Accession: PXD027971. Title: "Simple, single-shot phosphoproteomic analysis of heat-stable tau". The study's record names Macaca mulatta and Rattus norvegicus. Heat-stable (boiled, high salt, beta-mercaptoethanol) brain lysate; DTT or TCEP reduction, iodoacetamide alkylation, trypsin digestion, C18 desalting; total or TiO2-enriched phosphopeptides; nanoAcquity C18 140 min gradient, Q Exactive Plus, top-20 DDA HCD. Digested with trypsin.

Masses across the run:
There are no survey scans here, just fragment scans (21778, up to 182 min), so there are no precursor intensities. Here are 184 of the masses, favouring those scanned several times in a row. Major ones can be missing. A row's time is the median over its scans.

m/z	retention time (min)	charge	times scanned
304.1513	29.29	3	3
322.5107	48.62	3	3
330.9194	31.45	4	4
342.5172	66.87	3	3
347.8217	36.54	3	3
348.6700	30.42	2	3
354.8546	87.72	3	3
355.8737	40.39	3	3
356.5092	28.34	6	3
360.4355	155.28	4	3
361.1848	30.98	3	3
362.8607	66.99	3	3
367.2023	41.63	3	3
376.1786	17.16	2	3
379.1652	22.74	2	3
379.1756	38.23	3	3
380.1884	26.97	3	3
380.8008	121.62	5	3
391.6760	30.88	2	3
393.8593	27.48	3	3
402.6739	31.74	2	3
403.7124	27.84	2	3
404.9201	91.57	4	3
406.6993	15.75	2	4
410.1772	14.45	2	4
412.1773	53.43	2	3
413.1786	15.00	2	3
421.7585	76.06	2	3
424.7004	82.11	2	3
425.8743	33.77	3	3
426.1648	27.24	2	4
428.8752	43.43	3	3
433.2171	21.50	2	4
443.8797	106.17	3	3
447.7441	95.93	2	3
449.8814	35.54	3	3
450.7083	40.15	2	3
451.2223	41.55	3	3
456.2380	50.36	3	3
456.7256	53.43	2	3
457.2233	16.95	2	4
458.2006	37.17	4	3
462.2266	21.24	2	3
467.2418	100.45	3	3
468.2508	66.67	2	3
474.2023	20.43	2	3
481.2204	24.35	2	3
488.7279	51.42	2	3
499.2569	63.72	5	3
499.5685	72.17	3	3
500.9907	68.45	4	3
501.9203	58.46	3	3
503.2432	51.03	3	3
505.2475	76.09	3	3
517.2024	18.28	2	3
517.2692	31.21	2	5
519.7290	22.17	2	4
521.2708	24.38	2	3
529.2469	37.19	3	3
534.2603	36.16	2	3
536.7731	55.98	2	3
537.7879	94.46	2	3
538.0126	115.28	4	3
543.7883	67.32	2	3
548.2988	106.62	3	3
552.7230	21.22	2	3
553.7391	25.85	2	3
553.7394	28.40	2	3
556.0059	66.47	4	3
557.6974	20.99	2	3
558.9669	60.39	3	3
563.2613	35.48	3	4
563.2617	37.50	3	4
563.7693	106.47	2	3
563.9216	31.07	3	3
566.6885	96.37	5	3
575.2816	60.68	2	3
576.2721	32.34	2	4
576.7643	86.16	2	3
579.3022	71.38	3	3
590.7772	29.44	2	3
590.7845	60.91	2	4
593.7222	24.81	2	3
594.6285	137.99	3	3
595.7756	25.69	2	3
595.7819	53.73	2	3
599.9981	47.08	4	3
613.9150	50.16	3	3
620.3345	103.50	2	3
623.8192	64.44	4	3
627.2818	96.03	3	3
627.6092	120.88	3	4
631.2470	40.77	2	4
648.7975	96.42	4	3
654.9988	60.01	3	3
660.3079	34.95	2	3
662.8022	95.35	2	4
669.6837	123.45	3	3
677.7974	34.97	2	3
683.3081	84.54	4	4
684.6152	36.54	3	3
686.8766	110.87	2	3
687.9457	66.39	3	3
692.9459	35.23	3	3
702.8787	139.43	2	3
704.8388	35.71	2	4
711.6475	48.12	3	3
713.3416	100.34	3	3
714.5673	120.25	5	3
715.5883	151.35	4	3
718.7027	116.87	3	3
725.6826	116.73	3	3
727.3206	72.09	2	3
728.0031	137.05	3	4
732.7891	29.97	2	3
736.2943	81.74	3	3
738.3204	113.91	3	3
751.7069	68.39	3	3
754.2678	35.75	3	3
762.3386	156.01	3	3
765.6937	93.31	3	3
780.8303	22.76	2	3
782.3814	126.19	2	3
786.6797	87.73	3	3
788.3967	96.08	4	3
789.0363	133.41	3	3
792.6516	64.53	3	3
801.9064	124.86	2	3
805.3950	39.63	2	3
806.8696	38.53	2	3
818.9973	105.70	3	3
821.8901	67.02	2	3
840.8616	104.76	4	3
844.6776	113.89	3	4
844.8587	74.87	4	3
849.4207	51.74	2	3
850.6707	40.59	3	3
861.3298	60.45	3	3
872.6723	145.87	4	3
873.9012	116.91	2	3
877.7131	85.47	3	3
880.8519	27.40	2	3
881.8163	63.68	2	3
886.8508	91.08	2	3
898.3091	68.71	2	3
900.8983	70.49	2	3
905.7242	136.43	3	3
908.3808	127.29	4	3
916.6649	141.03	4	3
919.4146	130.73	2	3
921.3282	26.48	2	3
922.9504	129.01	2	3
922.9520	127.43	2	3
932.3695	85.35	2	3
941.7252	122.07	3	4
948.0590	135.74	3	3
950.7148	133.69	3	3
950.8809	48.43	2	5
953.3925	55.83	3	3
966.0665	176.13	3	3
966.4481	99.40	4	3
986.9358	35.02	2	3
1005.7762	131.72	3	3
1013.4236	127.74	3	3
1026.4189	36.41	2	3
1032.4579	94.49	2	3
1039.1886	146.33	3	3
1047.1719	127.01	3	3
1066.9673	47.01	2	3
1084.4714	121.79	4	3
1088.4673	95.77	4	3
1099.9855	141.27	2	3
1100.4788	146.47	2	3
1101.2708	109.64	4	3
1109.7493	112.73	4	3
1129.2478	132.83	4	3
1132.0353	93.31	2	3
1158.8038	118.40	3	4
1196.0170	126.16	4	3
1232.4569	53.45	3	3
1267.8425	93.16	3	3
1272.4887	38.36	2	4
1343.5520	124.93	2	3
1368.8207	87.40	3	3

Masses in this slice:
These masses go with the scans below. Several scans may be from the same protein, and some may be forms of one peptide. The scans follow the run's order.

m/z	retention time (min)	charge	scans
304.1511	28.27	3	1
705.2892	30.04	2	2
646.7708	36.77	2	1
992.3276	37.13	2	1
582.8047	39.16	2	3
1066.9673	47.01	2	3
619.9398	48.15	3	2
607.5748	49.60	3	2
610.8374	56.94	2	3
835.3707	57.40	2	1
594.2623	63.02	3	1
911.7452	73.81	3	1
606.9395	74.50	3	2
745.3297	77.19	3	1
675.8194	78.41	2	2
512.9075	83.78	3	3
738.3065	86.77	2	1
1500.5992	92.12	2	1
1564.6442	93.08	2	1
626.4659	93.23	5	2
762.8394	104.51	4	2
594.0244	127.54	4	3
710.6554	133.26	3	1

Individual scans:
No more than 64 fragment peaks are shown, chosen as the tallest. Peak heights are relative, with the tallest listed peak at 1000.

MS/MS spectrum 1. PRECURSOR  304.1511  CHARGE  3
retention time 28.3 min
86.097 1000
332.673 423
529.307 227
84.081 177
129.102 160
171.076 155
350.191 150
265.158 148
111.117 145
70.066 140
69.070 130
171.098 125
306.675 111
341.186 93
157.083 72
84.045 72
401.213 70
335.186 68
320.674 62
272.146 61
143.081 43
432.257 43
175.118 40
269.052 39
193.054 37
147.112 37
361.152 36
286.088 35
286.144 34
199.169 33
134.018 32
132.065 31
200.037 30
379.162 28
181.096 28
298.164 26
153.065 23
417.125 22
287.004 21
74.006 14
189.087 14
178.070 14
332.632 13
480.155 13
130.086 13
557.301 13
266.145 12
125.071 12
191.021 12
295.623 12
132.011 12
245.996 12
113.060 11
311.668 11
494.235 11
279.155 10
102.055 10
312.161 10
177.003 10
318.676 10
Likeliest peptide: TS[+79.9663]LPKER (low); alternatively T[+79.9663]SLPKER (very low)
Protein: Utrophin (Utrn, G3V7L1, Rattus norvegicus)
Fragment annotation (top candidate): 70.066 -> immonium P, 84.045 -> immonium E-H2O, 84.081 -> immonium K-NH3, 86.097 -> immonium L/I, 102.055 -> immonium E, 171.076 -> b2-H3PO4, 175.118 -> y1, 265.158 -> y4++, 269.052 -> b2, 432.257 -> y3, 529.307 -> y4

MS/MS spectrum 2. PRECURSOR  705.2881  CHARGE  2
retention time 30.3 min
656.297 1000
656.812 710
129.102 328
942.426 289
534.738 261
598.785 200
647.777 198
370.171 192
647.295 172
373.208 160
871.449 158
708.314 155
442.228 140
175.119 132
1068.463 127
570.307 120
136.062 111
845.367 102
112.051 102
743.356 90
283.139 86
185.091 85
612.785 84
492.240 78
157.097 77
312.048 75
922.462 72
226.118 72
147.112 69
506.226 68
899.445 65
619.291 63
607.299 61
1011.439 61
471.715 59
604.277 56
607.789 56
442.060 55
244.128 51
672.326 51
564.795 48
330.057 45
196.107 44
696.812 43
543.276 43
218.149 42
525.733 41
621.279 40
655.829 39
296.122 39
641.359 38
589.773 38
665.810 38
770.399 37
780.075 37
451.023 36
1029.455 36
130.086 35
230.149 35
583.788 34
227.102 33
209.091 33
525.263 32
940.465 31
Likeliest peptide: DKGS[+79.9663]PHSETSER (very high)
Protein: Glutamate receptor (GRIN2A, A0A1D5QE40)
Fragment annotation: 175.119 -> y1, 226.118 -> b2-H2O, 227.102 -> b2-NH3, 244.128 -> b2, 283.139 -> b3-H2O, 370.171 -> b4-H3PO4, 471.715 -> y8++, 492.240 -> y4, 506.226 -> y9-H3PO4++, 534.738 -> y10-H3PO4++, 598.785 -> y11-H3PO4++, 604.277 -> b6-H3PO4, 621.279 -> y5, 647.777 -> y11++, 656.297 -> precursor-H3PO4++, 708.314 -> y6, 845.367 -> y7, 942.426 -> y8, 1011.439 -> y9-H3PO4, 1068.463 -> y10-H3PO4

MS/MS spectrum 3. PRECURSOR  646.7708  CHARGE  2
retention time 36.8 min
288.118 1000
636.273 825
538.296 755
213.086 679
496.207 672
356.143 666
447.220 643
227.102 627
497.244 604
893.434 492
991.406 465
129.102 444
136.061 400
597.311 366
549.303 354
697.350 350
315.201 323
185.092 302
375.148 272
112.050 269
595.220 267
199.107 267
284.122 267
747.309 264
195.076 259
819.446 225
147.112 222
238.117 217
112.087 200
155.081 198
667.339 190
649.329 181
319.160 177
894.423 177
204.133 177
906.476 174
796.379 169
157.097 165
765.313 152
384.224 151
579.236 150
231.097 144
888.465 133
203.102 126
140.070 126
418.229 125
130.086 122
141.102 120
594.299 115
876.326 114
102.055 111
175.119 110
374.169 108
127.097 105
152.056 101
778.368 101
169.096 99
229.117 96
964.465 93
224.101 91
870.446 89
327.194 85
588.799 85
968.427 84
Likeliest peptide: ETAPEEPGS[+79.9663]PAK (high)
Protein: Adducin 2 (ADD2, F7CGX1)
Fragment annotation: 102.055 -> a1, 129.102 -> y1-H2O, 130.086 -> y1-NH3, 147.112 -> y1, 203.102 -> a2, 213.086 -> b2-H2O, 231.097 -> b2, 284.122 -> b3-H2O, 315.201 -> y3, 356.143 -> PEE internal, 384.224 -> y4-H3PO4, 447.220 -> y9-H3PO4++, 496.207 -> y9++, 538.296 -> y6-H3PO4, 636.273 -> y6, 667.339 -> y7-H3PO4, 747.309 -> y7-H2O, 765.313 -> y7, 796.379 -> y8-H3PO4, 893.434 -> y9-H3PO4, 964.465 -> y10-H3PO4, 991.406 -> y9

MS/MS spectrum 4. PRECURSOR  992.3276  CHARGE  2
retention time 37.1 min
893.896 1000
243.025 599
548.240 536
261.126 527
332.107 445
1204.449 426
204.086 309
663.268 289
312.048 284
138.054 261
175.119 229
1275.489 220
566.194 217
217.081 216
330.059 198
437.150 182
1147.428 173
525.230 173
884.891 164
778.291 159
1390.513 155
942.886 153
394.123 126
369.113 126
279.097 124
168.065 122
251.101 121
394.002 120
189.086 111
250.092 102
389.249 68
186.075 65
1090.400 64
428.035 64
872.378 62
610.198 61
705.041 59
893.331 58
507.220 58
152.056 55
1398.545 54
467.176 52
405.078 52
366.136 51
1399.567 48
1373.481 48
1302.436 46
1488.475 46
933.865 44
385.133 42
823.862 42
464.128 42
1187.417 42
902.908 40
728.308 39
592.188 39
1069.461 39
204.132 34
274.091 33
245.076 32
Likeliest peptide: none found

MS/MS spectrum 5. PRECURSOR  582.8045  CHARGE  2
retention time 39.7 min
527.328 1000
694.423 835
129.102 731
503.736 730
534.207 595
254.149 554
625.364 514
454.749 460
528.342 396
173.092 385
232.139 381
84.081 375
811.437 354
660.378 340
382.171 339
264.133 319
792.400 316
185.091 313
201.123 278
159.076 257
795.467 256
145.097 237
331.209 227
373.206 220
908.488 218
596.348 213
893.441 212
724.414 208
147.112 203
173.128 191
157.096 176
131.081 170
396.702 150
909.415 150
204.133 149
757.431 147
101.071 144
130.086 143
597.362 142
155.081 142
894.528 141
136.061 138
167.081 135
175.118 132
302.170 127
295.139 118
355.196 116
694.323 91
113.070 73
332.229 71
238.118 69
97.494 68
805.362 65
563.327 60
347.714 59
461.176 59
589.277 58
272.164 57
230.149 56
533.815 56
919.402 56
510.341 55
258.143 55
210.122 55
Likeliest peptide: ATVTPS[+79.9663]PVKGK (very high)
Protein: Nuclear casein kinase and cyclin dependent kinase substrate 1 (NUCKS1, A0A5F7ZFR6)
Fragment annotation: 84.081 -> immonium K-NH3, 129.102 -> y1-H2O, 130.086 -> y1-NH3, 145.097 -> a2, 147.112 -> y1, 155.081 -> b2-H2O, 173.092 -> b2, 204.133 -> y2, 254.149 -> b3-H2O, 272.164 -> b3, 302.170 -> TVT internal, 332.229 -> y3, 347.714 -> y7-H3PO4++, 355.196 -> b4-H2O, 373.206 -> b4, 396.702 -> y7++, 461.176 -> PS[+79.9663]PV internal, 528.342 -> y5, 533.815 -> precursor-H3PO4++, 597.362 -> y6-H3PO4, 694.423 -> y7-H3PO4, 792.400 -> y7, 795.467 -> y8-H3PO4, 893.441 -> y8, 894.528 -> y9-H3PO4

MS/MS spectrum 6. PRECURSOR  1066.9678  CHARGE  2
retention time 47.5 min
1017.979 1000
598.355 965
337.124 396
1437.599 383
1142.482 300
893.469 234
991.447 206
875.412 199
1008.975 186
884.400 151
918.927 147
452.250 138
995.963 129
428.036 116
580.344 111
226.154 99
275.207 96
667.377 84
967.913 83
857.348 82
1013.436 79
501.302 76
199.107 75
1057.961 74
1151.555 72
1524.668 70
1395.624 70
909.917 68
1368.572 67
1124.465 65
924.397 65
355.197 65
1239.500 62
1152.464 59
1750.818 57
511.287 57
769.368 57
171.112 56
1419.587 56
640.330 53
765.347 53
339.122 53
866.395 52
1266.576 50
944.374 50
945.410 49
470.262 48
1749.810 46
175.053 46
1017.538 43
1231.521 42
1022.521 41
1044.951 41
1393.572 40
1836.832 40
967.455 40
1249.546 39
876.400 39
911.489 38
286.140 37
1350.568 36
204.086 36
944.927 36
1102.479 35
Likeliest peptide: TPSPKEEDEEPES[+79.9663]PPEKK (very high)
Protein: Nuclear casein kinase and cyclin dependent kinase substrate 1 (NUCKS1, A0A5F7ZFR6)
Fragment annotation: 171.112 -> a2, 199.107 -> b2, 226.154 -> PK internal, 275.207 -> y2, 286.140 -> b3, 355.197 -> PKE internal, 452.250 -> PPEK internal, 501.302 -> y4, 511.287 -> b5, 580.344 -> y5-H2O, 598.355 -> y5, 640.330 -> b6, 667.377 -> y6-H3PO4, 765.347 -> y6, 769.368 -> b7, 866.395 -> b8-H2O, 875.412 -> y15-H3PO4++, 884.400 -> b8, 893.469 -> y8-H3PO4, 918.927 -> y16-H3PO4++, 924.397 -> y15++, 944.927 -> b17-H3PO4++, 967.455 -> y17-H3PO4++, 967.913 -> y16++, 991.447 -> y8, 1013.436 -> b9, 1017.979 -> precursor-H3PO4++, 1022.521 -> y9-H3PO4, 1057.961 -> precursor-H2O++, 1102.479 -> y9-H2O, 1124.465 -> b10-H2O, 1142.482 -> b10, 1151.555 -> y10-H3PO4, 1231.521 -> y10-H2O, 1249.546 -> y10, 1266.576 -> y11-H3PO4, 1350.568 -> b12-H2O, 1368.572 -> b12, 1395.624 -> y12-H3PO4, 1437.599 -> b13-H3PO4, 1524.668 -> y13-H3PO4, 1749.810 -> y15-H3PO4, 1750.818 -> y15-H3PO4 isotope, 1836.832 -> y16-H3PO4

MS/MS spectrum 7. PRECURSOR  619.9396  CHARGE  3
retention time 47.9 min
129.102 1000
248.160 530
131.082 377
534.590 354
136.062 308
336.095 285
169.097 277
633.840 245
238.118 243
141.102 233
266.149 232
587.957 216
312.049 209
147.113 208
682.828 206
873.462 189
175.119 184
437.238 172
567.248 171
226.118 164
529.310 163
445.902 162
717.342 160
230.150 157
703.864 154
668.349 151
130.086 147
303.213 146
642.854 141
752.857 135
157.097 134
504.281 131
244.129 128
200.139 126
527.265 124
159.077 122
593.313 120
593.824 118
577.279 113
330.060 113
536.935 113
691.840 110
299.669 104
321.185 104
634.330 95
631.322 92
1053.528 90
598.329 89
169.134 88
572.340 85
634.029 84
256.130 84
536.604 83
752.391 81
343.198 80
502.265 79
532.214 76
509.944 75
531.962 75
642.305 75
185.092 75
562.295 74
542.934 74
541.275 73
Likeliest peptide: SAPAS[+79.9663]PVQS[+79.9663]PAKEAETK (very high)
Protein: Adducin 2 (ADD2, F7CGX1)
Fragment annotation: 129.102 -> y1-H2O, 130.086 -> y1-NH3, 131.082 -> a2, 147.113 -> y1, 159.077 -> b2, 230.150 -> y2-H2O, 238.118 -> b3-H2O, 248.160 -> y2, 256.130 -> b3, 336.095 -> PAS[+79.9663] internal, 437.238 -> y8++, 532.214 -> PAS[+79.9663]PV internal, 567.248 -> y15+++, 577.279 -> y5, 633.840 -> y12-H3PO4++, 682.828 -> y12++, 717.342 -> y13-H3PO4++, 752.857 -> y14-H3PO4++, 873.462 -> y8

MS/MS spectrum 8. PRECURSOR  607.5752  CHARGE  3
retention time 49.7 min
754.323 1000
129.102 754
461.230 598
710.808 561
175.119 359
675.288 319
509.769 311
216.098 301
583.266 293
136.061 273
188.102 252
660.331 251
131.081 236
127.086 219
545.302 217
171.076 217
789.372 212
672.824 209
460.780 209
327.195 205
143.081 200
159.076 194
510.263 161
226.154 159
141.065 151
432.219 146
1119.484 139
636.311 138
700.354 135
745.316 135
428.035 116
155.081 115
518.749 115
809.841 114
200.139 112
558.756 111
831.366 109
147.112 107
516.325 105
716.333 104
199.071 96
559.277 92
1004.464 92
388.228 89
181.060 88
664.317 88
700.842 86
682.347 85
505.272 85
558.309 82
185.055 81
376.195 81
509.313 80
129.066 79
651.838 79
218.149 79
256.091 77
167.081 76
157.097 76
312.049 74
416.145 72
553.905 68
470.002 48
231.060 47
Likeliest peptide: NTSAS[+79.9663]DEDERMSVGSR (very high)
Protein: LRR binding FLII interacting protein 1 (LRRFIP1, A0A5F8A9S6)
Fragment annotation: 175.119 -> y1, 188.102 -> a2, 199.071 -> b2-NH3, 216.098 -> b2, 461.230 -> y8++, 505.272 -> y5, 518.749 -> y9++, 583.266 -> y10++, 636.311 -> y6, 675.288 -> y12-H3PO4++, 710.808 -> y13-H3PO4++, 754.323 -> y14-H3PO4++
Probable co-eluting peptide: GTDDSPKDSQEDLQER [z=3] - 159.076 -> b2, 432.219 -> y3, 545.302 -> y4, 660.331 -> y5, 789.372 -> y6, 1004.464 -> y8, 1119.484 -> y9

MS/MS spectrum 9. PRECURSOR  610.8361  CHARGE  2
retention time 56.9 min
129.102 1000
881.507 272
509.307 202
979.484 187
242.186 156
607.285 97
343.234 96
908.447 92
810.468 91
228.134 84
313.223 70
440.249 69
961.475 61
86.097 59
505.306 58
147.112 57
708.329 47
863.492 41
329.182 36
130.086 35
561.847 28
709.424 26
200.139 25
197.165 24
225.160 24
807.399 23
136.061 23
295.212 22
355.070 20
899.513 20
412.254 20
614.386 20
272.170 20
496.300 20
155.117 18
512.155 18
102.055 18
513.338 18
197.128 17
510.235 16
Likeliest peptide: LKATVTPS[+79.9663]PVK (very high)
Protein: Nuclear casein kinase and cyclin dependent kinase substrate 1 (NUCKS1, A0A5F7ZFR6)
Fragment annotation: 86.097 -> immonium L/I, 129.102 -> y1-H2O, 130.086 -> y1-NH3, 147.112 -> y1, 197.128 -> PV internal, 200.139 -> KA internal, 225.160 -> b2-NH3, 242.186 -> b2, 295.212 -> b3-H2O, 313.223 -> b3, 343.234 -> y3, 412.254 -> y4-H3PO4, 505.306 -> y10-H3PO4++, 509.307 -> y5-H3PO4, 510.235 -> y4, 513.338 -> b5, 561.847 -> precursor-H3PO4++, 607.285 -> y5, 614.386 -> b6, 708.329 -> y6, 709.424 -> y7-H3PO4, 807.399 -> y7, 810.468 -> y8-H3PO4, 881.507 -> y9-H3PO4, 908.447 -> y8, 961.475 -> y9-H2O, 979.484 -> y9

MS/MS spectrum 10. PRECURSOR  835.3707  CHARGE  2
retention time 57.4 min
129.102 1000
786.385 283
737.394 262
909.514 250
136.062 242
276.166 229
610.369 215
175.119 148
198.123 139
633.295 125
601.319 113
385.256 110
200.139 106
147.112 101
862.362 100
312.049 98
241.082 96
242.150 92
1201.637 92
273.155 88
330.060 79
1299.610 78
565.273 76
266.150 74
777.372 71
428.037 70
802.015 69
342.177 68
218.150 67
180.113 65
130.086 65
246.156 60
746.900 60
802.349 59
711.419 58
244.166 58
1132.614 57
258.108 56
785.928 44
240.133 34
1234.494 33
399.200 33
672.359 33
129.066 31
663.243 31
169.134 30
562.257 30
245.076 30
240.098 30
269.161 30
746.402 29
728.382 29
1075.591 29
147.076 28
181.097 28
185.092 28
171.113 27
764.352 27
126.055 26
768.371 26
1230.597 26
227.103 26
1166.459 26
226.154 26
Likeliest peptide: SGKS[+79.9663]GPS[+79.9663]PTTPQPLR (high)
Protein: Centrosomal protein 170B (CEP170B, A0A5F8ASP4)
Fragment annotation: 175.119 -> y1, 273.155 -> b3, 342.177 -> b4-H3PO4, 385.256 -> y3, 399.200 -> b5-H3PO4, 610.369 -> y5, 663.243 -> b7-H3PO4, 711.419 -> y6, 786.385 -> precursor-H3PO4++, 909.514 -> y8, 1075.591 -> y10-H3PO4, 1132.614 -> y11-H3PO4, 1230.597 -> y11, 1299.610 -> y12-H3PO4

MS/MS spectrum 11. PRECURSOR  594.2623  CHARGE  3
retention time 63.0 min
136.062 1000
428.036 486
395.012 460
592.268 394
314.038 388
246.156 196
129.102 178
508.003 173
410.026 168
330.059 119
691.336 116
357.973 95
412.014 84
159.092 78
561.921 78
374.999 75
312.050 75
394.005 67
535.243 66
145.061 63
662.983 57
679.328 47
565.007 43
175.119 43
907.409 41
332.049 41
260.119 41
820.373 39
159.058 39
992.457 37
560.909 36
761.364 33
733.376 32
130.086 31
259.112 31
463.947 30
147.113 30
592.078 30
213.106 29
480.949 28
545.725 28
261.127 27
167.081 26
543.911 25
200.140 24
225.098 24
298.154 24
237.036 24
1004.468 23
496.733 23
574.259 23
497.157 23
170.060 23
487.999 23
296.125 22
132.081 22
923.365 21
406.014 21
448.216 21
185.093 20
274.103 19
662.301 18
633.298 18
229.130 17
Likeliest peptide: WKSHS[+79.9663]APSEVGSSDAR (moderate); alternatively WKS[+79.9663]HSAPSEVGSSDAR (very low)
Protein: Leucine zipper protein 1 (EGK_00358, G7MHG4)
Fragment annotation (top candidate): 159.092 -> immonium W, 175.119 -> y1, 229.130 -> y2-NH3, 246.156 -> y2, 274.103 -> SDA internal, 298.154 -> b2-NH3, 448.216 -> y4, 496.733 -> b9-H3PO4++, 535.243 -> y5, 545.725 -> b9++, 574.259 -> y6-H2O, 592.268 -> y6, 679.328 -> b6-H3PO4, 691.336 -> y7, 820.373 -> y8, 907.409 -> y9, 992.457 -> b9-H3PO4, 1004.468 -> y10

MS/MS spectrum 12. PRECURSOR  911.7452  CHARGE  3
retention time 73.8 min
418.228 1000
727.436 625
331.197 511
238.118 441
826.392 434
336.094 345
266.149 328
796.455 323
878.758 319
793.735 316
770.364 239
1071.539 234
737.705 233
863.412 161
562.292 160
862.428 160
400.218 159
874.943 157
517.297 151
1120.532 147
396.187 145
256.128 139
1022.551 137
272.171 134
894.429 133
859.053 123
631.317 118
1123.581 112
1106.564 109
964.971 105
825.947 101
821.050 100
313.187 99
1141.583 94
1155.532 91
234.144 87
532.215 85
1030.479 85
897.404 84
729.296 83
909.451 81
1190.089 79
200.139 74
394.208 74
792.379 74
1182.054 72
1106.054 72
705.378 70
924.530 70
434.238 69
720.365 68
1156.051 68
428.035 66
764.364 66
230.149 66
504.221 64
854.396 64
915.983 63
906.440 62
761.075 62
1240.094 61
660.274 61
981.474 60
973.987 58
Relative to scan 7, this peptide measures about 875.42 Da heavier. Shared peaks include scan 7's b3. Moved by the same mass, divided by the ion's charge: scan 7's y2 to 1123.581 (y10 here), y8++ to 874.943 (y16++ here), y12++ to 1120.532 (y20++ here), y15+++ to 859.053 (y23+++ here).
Likeliest peptide: SAPAS[+79.9663]PVQS[+79.9663]PAKEAETKS[+79.9663]PLVSPSK (moderate); alternatively S[+79.9663]APASPVQS[+79.9663]PAKEAETKS[+79.9663]PLVSPSK (very low)
Protein: Adducin 2 (ADD2, F7CGX1)
Fragment annotation (top candidate): 200.139 -> AK internal, 230.149 -> TK internal, 234.144 -> y2, 238.118 -> b3-H2O, 256.128 -> b3, 313.187 -> y3-H2O, 331.197 -> y3, 336.094 -> PAS[+79.9663] internal, 396.187 -> b5-H3PO4, 400.218 -> y4-H2O, 418.228 -> y4, 517.297 -> y5, 532.215 -> PAS[+79.9663]PV internal, 562.292 -> y10++, 660.274 -> PAS[+79.9663]PVQ internal, 720.365 -> b8-H3PO4, 727.436 -> y7, 796.455 -> y8-H3PO4, 859.053 -> y23+++, 874.943 -> y16++, 894.429 -> y8, 909.451 -> y17-H3PO4++, 1071.539 -> y20-H3PO4++, 1120.532 -> y20++, 1123.581 -> y10

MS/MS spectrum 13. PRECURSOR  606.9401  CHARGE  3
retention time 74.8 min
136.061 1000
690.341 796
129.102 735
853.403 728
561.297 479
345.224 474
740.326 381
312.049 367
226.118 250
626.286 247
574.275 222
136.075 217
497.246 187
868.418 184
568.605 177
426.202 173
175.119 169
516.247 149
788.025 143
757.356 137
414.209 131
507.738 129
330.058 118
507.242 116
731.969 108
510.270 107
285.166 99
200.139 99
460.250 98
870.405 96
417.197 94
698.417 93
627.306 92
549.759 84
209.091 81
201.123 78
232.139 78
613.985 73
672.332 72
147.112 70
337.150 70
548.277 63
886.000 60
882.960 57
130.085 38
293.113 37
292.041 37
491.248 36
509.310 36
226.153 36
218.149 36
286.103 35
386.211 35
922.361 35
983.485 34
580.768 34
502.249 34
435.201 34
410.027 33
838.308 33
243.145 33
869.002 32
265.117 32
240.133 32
Likeliest peptide: RQET[+79.9663]ENKYETDLGR (very high)
Protein: SH3 and multiple ankyrin repeat domains 2 (EGK_05888, G7NBN5)
Fragment annotation: 136.075 -> immonium Y, 175.119 -> y1, 232.139 -> y2, 243.145 -> NK internal, 265.117 -> YE-CO internal, 285.166 -> b2, 293.113 -> YE internal, 345.224 -> y3, 386.211 -> a3, 414.209 -> b3, 460.250 -> y4, 491.248 -> y8++, 497.246 -> b4-H3PO4, 516.247 -> b8-H3PO4++, 548.277 -> y9++, 561.297 -> y5, 574.275 -> precursor-H3PO4+++, 580.768 -> b9-H3PO4++, 626.286 -> b5-H3PO4, 672.332 -> y6-H2O, 690.341 -> y6, 740.326 -> b6-H3PO4, 838.308 -> b6, 853.403 -> y7, 868.418 -> b7-H3PO4

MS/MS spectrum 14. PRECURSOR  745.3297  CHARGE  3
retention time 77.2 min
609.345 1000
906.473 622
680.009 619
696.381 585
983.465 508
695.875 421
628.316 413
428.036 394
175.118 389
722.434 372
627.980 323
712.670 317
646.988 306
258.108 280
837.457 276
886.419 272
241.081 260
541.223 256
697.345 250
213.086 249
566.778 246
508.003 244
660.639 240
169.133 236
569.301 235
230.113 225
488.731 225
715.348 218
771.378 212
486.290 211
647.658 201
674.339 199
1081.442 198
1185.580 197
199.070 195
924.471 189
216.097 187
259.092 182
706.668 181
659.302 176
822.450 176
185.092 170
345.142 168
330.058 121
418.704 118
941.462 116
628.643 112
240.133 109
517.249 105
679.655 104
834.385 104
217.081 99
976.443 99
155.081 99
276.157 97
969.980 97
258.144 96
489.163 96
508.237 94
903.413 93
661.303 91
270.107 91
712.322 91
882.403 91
Likeliest peptide: VGPGDDRHS[+79.9663]TKS[+79.9663]DLPVHTR (moderate); alternatively VGPGDDRHST[+79.9663]KS[+79.9663]DLPVHTR (very low)
Protein: Centrosomal protein 170B (CEP170B, A0A5F8ASP4)
Fragment annotation (top candidate): 175.118 -> y1, 270.107 -> PGD internal, 541.223 -> b6, 566.778 -> y9++, 609.345 -> y5, 712.670 -> precursor-H3PO4+++, 722.434 -> y6, 834.385 -> b8, 837.457 -> y7, 903.413 -> b9-H3PO4, 906.473 -> y8-H3PO4

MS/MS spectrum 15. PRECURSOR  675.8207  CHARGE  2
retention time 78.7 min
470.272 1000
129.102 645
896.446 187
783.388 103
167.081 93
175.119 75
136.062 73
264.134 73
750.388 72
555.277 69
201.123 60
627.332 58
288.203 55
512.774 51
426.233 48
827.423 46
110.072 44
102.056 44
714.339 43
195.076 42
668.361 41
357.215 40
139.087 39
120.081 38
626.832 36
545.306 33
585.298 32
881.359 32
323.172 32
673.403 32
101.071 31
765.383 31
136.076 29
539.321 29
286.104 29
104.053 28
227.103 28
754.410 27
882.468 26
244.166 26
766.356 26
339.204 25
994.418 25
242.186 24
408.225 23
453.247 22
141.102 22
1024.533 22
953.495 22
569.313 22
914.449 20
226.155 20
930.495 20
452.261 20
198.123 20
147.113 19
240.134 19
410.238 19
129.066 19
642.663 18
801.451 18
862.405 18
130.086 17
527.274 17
Likeliest peptide: DLKS[+79.9663]LEDPPTR (very high)
Protein: Leucine zipper protein 1 (EGK_00358, G7MHG4)
Fragment annotation: 102.056 -> immonium E, 175.119 -> y1, 201.123 -> a2, 242.186 -> LK internal, 339.204 -> b3-H2O, 357.215 -> b3, 426.233 -> b4-H3PO4, 452.261 -> y4-H2O, 453.247 -> y4-NH3, 470.272 -> y4, 512.774 -> y9-H3PO4++, 539.321 -> b5-H3PO4, 569.313 -> y10-H3PO4++, 585.298 -> y5, 626.832 -> precursor-H3PO4++, 668.361 -> b6-H3PO4, 714.339 -> y6, 783.388 -> b7-H3PO4, 827.423 -> y7, 881.359 -> b7, 896.446 -> y8-H3PO4, 994.418 -> y8, 1024.533 -> y9-H3PO4

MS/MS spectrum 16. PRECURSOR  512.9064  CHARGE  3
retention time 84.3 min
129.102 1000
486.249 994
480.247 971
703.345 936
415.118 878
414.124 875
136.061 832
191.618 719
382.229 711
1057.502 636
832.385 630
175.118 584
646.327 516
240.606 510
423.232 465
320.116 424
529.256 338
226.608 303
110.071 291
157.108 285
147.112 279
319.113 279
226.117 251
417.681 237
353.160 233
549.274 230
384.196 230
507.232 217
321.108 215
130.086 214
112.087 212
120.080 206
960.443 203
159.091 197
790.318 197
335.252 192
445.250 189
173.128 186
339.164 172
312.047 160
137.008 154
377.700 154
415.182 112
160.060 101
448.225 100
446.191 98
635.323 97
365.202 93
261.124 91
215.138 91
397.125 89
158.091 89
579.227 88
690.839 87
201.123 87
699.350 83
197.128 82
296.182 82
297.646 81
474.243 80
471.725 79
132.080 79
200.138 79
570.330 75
Likeliest peptide: RRS[+79.9663]PQEGPTWSR (very high)
Protein: Centrosomal protein 170B (CEP170B, A0A5F8ASP4)
Fragment annotation: 112.087 -> immonium R-NH3, 157.108 -> b2++, 158.091 -> y1-NH3, 159.091 -> immonium W, 175.118 -> y1, 191.618 -> b3-H3PO4++, 226.117 -> PQ internal, 240.606 -> b3++, 296.182 -> b2-NH3, 353.160 -> b5++, 382.229 -> b3-H3PO4, 417.681 -> b6++, 446.191 -> b7++, 448.225 -> y3, 471.725 -> y8-H2O++, 480.247 -> precursor-H3PO4+++, 507.232 -> precursor-NH3+++, 529.256 -> y9++, 549.274 -> y4, 646.327 -> y5, 703.345 -> y6, 832.385 -> y7, 960.443 -> y8, 1057.502 -> y9

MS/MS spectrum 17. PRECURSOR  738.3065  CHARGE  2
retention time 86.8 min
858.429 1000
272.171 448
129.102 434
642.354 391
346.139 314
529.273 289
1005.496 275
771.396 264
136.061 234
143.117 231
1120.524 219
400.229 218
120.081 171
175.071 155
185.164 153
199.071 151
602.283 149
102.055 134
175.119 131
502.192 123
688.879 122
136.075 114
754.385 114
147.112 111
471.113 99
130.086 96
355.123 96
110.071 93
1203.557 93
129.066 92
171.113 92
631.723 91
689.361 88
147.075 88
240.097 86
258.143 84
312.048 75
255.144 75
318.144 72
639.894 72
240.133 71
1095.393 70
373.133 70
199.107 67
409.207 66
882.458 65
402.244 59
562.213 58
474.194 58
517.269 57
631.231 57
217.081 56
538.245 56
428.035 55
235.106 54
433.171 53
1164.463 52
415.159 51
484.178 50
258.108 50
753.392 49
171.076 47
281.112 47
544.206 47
Likeliest peptide: SST[+79.9663]DFSELEQPR (very high)
Protein: Leucine zipper protein 1 (EGK_00358, G7MHG4)
Fragment annotation: 102.055 -> immonium E, 120.081 -> immonium F, 147.075 -> a2, 175.071 -> b2, 175.119 -> y1, 199.071 -> SE-H2O internal, 217.081 -> SE internal, 235.106 -> FS internal, 255.144 -> y2-NH3, 258.108 -> b3-H3PO4, 272.171 -> y2, 373.133 -> b4-H3PO4, 400.229 -> y3, 471.113 -> b4, 529.273 -> y4, 602.283 -> y10-H3PO4++, 642.354 -> y5, 753.392 -> y6-H2O, 771.396 -> y6, 858.429 -> y7, 1005.496 -> y8, 1120.524 -> y9, 1203.557 -> y10-H3PO4

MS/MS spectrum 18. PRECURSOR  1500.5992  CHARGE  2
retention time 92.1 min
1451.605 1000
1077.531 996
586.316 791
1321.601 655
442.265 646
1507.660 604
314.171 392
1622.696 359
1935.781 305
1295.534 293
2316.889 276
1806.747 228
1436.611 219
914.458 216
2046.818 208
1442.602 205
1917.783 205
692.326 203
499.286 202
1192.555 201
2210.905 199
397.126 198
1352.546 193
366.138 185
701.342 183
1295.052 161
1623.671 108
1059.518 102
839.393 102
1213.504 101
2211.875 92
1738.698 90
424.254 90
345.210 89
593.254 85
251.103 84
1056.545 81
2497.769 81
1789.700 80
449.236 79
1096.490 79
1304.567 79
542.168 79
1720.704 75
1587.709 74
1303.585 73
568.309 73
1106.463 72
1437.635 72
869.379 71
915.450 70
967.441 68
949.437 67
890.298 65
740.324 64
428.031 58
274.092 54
Likeliest peptide: VVDYSQFQES[+79.9663]DDADEDYGRDSGPPTK (high)
Protein: Nuclear casein kinase and cyclin dependent kinase substrate 1 (NUCKS1, A0A5F7ZFR6)
Fragment annotation: 251.103 -> YS internal, 314.171 -> b3, 345.210 -> y3, 424.254 -> y4-H2O, 442.265 -> y4, 499.286 -> y5, 568.309 -> y6-H2O, 586.316 -> y6, 692.326 -> b6, 701.342 -> y7, 839.393 -> b7, 914.458 -> y9, 949.437 -> b8-H2O, 967.441 -> b8, 1059.518 -> y10-H2O, 1077.531 -> y10, 1096.490 -> b9, 1192.555 -> y11, 1213.504 -> y22-H3PO4++, 1295.052 -> y23-H3PO4++, 1303.585 -> y12-H2O, 1304.567 -> y12-NH3, 1321.601 -> y12, 1352.546 -> y24-H3PO4++, 1436.611 -> y13, 1451.605 -> precursor-H3PO4++, 1507.660 -> y14, 1622.696 -> y15, 1720.704 -> y16-NH3, 1806.747 -> y17-H3PO4, 1935.781 -> y18-H3PO4, 2210.905 -> y20-H3PO4, 2316.889 -> b20-H3PO4

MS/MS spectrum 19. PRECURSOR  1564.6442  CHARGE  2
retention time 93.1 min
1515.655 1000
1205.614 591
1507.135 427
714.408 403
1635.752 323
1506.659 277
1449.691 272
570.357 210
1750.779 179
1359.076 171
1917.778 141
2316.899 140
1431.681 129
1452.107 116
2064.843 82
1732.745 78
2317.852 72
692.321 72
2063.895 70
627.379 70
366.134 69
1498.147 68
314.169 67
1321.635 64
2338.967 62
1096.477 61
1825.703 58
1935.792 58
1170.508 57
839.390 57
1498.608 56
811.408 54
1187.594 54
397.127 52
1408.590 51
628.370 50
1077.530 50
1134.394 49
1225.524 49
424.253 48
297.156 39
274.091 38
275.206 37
Against scan 18, this peptide measures about 128.09 Da heavier. The peaks in common include that scan's b3, b6 and b7. Moved by the same mass: scan 18's y4 to 570.357 (y5 here), y5 to 627.379 (y6 here), y6 to 714.408 (y7 here), y10 to 1205.614 (y11 here), y12 to 1449.691 (y13 here).
Likeliest peptide: VVDYSQFQES[+79.9663]DDADEDYGRDSGPPTKK (high)
Protein: Nuclear casein kinase and cyclin dependent kinase substrate 1 (NUCKS1, A0A5F7ZFR6)
Fragment annotation: 275.206 -> y2, 314.169 -> b3, 424.253 -> PPTK internal, 570.357 -> y5, 627.379 -> y6, 692.321 -> b6, 714.408 -> y7, 839.390 -> b7, 1205.614 -> y11, 1359.076 -> y24-H3PO4++, 1431.681 -> y13-H2O, 1449.691 -> y13, 1515.655 -> precursor-H3PO4++, 1635.752 -> y15, 1750.779 -> y16, 1825.703 -> b16-H3PO4, 2316.899 -> b20-H3PO4

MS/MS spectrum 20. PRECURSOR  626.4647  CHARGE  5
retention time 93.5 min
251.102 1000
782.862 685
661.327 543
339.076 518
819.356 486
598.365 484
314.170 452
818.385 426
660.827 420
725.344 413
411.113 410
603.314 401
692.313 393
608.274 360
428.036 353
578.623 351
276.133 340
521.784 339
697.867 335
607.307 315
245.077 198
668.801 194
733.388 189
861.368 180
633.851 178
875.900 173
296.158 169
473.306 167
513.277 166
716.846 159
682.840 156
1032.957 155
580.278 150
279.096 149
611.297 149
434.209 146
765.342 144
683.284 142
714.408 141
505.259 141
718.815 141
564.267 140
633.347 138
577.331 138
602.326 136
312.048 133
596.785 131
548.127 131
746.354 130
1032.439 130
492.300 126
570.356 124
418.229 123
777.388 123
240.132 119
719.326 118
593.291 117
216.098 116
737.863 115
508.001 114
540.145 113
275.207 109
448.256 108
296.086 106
Same neutral mass as scan 19, at another charge and at about the same time. Recurring here: that scan's b3, b6, y2, y5 and y7.
Likeliest peptide: VVDYSQFQES[+79.9663]DDADEDYGRDSGPPTKK (very high)
Protein: Nuclear casein kinase and cyclin dependent kinase substrate 1 (NUCKS1, A0A5F7ZFR6)
Fragment annotation: 275.207 -> y2, 296.158 -> b3-H2O, 314.170 -> b3, 473.306 -> y4, 513.277 -> y10-NH3++, 521.784 -> y10++, 564.267 -> b5, 570.356 -> y5, 603.314 -> y11++, 660.827 -> y12++, 661.327 -> y12++ isotope, 692.313 -> b6, 714.408 -> y7, 716.846 -> y13-NH3++, 725.344 -> y13++, 782.862 -> y14++, 818.385 -> y15++, 875.900 -> y16++, 1032.439 -> y19-H3PO4++

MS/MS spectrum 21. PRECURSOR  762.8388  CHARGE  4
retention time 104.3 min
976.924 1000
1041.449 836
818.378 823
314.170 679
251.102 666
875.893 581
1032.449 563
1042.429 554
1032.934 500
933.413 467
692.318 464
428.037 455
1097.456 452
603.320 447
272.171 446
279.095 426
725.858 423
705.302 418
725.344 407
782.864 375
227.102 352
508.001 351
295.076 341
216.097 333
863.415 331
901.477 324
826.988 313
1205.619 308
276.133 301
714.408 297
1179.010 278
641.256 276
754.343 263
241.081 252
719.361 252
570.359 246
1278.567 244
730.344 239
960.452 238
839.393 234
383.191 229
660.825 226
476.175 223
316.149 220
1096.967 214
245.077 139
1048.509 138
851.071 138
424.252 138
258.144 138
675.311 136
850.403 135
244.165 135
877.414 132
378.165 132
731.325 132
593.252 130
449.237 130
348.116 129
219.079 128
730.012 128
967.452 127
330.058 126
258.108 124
Relative to scan 19, the neutral mass is about 79.95 Da lighter. Shared peaks include that scan's b3, b6, b7, y5, y7 and y11.
Likeliest peptide: VVDYSQFQESDDADEDYGRDSGPPTKK (very high)
Protein: Nuclear casein kinase and cyclin dependent kinase substrate 1 (NUCKS1, A0A5F7ZFR6)
Fragment annotation: 216.097 -> SQ internal, 245.077 -> DE internal, 251.102 -> YS internal, 258.108 -> QE internal, 276.133 -> QF internal, 279.095 -> DY internal, 314.170 -> b3, 378.165 -> VDY internal, 424.252 -> PPTK internal, 570.359 -> y5, 603.320 -> y11++, 660.825 -> y12++, 675.311 -> b6-NH3, 692.318 -> b6, 714.408 -> y7, 725.344 -> y13++, 782.864 -> y14++, 818.378 -> y15++, 839.393 -> b7, 875.893 -> y16++, 933.413 -> y17++, 967.452 -> b8, 976.924 -> y18++, 1032.449 -> y19-H2O++, 1032.934 -> y19-NH3++, 1041.449 -> y19++, 1096.967 -> y20-NH3++, 1179.010 -> y21++, 1205.619 -> y11

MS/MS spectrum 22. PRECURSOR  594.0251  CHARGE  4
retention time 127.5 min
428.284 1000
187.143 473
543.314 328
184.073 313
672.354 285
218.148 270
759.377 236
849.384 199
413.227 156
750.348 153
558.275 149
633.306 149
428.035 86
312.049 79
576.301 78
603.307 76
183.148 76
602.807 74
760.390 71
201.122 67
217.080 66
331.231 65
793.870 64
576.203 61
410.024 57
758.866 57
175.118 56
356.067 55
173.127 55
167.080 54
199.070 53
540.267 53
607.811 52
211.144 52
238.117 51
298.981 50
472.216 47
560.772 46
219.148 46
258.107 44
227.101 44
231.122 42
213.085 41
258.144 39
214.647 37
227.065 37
Likeliest peptide: TLKGHKHEDGTQS[+79.9663]DSEDPLAK (moderate)
Protein: Centrosomal protein 170B (CEP170B, A0A5F8ASP4), if the peptide is right
Fragment annotation: 183.148 -> PL-CO internal, 187.143 -> a2, 199.070 -> SE-H2O internal, 201.122 -> y2-NH3, 211.144 -> PL internal, 213.085 -> DP internal, 214.647 -> y4++, 217.080 -> SE internal, 218.148 -> y2, 331.231 -> y3, 428.284 -> y4, 472.216 -> y9-H3PO4++, 543.314 -> y5, 602.807 -> b11++, 603.307 -> b11++ isotope, 672.354 -> y6, 750.348 -> b13++, 758.866 -> b14-H3PO4++, 759.377 -> y7

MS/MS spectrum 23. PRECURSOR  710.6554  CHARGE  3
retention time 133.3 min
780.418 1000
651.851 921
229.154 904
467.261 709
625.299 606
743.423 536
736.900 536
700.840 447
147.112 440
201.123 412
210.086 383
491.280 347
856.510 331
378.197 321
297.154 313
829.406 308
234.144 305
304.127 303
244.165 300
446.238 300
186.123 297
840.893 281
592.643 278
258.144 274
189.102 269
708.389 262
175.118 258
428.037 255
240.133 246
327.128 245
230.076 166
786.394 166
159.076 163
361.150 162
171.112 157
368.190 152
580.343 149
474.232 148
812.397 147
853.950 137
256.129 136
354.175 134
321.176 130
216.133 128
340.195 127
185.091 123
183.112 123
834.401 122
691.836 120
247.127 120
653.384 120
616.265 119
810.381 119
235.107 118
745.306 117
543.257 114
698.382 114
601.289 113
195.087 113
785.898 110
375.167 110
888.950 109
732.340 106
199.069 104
Likeliest peptide: ASS[+79.9663]FSGISILTRGDS[+79.9663]IGSSK (low); alternatively ASS[+79.9663]FSGIS[+79.9663]ILTRGDSIGSSK (very low); alternatively ASS[+79.9663]FSGISILT[+79.9663]RGDSIGSSK (very low); alternatively AS[+79.9663]SFSGISILTRGDS[+79.9663]IGSSK (very low)
Protein: R3H domain containing 2 (R3HDM2, A0A1D5QDH9)
Fragment annotation (top candidate): 147.112 -> y1, 159.076 -> b2, 216.133 -> y2-H2O, 234.144 -> y2, 240.133 -> SGI-H2O internal, 258.144 -> SGI internal, 321.176 -> y3, 375.167 -> b4-H3PO4, 378.197 -> y4, 491.280 -> y5, 651.851 -> y13-H3PO4++, 691.836 -> y13-H2O++, 700.840 -> y13++, 708.389 -> y14-H3PO4++, 736.900 -> y15-H3PO4++, 780.418 -> y16-H3PO4++, 785.898 -> y15++, 786.394 -> y15++ isotope, 829.406 -> y16++, 853.950 -> y17-H3PO4++

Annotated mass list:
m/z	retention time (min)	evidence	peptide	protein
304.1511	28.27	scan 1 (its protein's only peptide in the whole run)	TS[+79.9663]LPKER (site uncertain)	Utrn (rests on one peptide)
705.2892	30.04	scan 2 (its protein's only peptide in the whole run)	DKGS[+79.9663]PHSETSER	GRIN2A (rests on one peptide)
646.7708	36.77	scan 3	ETAPEEPGS[+79.9663]PAK	ADD2
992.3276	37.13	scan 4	not assigned	-
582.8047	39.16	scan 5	ATVTPS[+79.9663]PVKGK	NUCKS1
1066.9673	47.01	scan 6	TPSPKEEDEEPES[+79.9663]PPEKK	NUCKS1
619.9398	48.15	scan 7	SAPAS[+79.9663]PVQS[+79.9663]PAKEAETK	ADD2
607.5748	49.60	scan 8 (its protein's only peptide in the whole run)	NTSAS[+79.9663]DEDERMSVGSR	LRRFIP1 (rests on one peptide)
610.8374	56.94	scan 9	LKATVTPS[+79.9663]PVK	NUCKS1
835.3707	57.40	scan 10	SGKS[+79.9663]GPS[+79.9663]PTTPQPLR	CEP170B
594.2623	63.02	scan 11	WKSHS[+79.9663]APSEVGSSDAR (site uncertain)	Leucine zipper protein 1 (G7MHG4)
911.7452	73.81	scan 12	SAPAS[+79.9663]PVQS[+79.9663]PAKEAETKS[+79.9663]PLVSPSK (site uncertain)	ADD2
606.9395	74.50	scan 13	RQET[+79.9663]ENKYETDLGR	SH3 and multiple ankyrin repeat domains 2 (G7NBN5)
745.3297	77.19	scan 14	VGPGDDRHS[+79.9663]TKS[+79.9663]DLPVHTR (site uncertain)	CEP170B
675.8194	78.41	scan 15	DLKS[+79.9663]LEDPPTR	Leucine zipper protein 1 (G7MHG4)
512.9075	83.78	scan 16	RRS[+79.9663]PQEGPTWSR	CEP170B
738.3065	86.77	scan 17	SST[+79.9663]DFSELEQPR	Leucine zipper protein 1 (G7MHG4)
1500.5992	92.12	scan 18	VVDYSQFQES[+79.9663]DDADEDYGRDSGPPTK	NUCKS1
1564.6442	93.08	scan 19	VVDYSQFQES[+79.9663]DDADEDYGRDSGPPTKK	NUCKS1
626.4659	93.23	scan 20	VVDYSQFQES[+79.9663]DDADEDYGRDSGPPTKK	NUCKS1
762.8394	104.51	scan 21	VVDYSQFQESDDADEDYGRDSGPPTKK	NUCKS1
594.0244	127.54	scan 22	TLKGHKHEDGTQS[+79.9663]DSEDPLAK (uncertain)	CEP170B, if the peptide is right
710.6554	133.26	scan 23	ASS[+79.9663]FSGISILTRGDS[+79.9663]IGSSK (site uncertain)	R3HDM2

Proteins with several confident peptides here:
- Scans 3, 7 and 12: 3 peptides of Adducin 2 (ADD2, F7CGX1). These scans cover residues 584-620 of its 726 residues.
- Scans 5, 6, 9, 18, 19, 20 and 21: 5 peptides of Nuclear casein kinase and cyclin dependent kinase substrate 1 (NUCKS1, A0A5F7ZFR6). These scans cover residues 15-41, 179-191 and 207-224 of its 248 residues.
- Scans 10, 14 and 16: 3 peptides of Centrosomal protein 170B (CEP170B, A0A5F8ASP4). These scans cover residues 329-347, 822-833 and 1018-1032 of its 1641 residues. Scan 22 may belong here too.
- Scans 11, 15 and 17: 3 peptides of Leucine zipper protein 1 (EGK_00358, G7MHG4). These scans cover residues 901-916, 929-939 and 956-967 of its 1076 residues.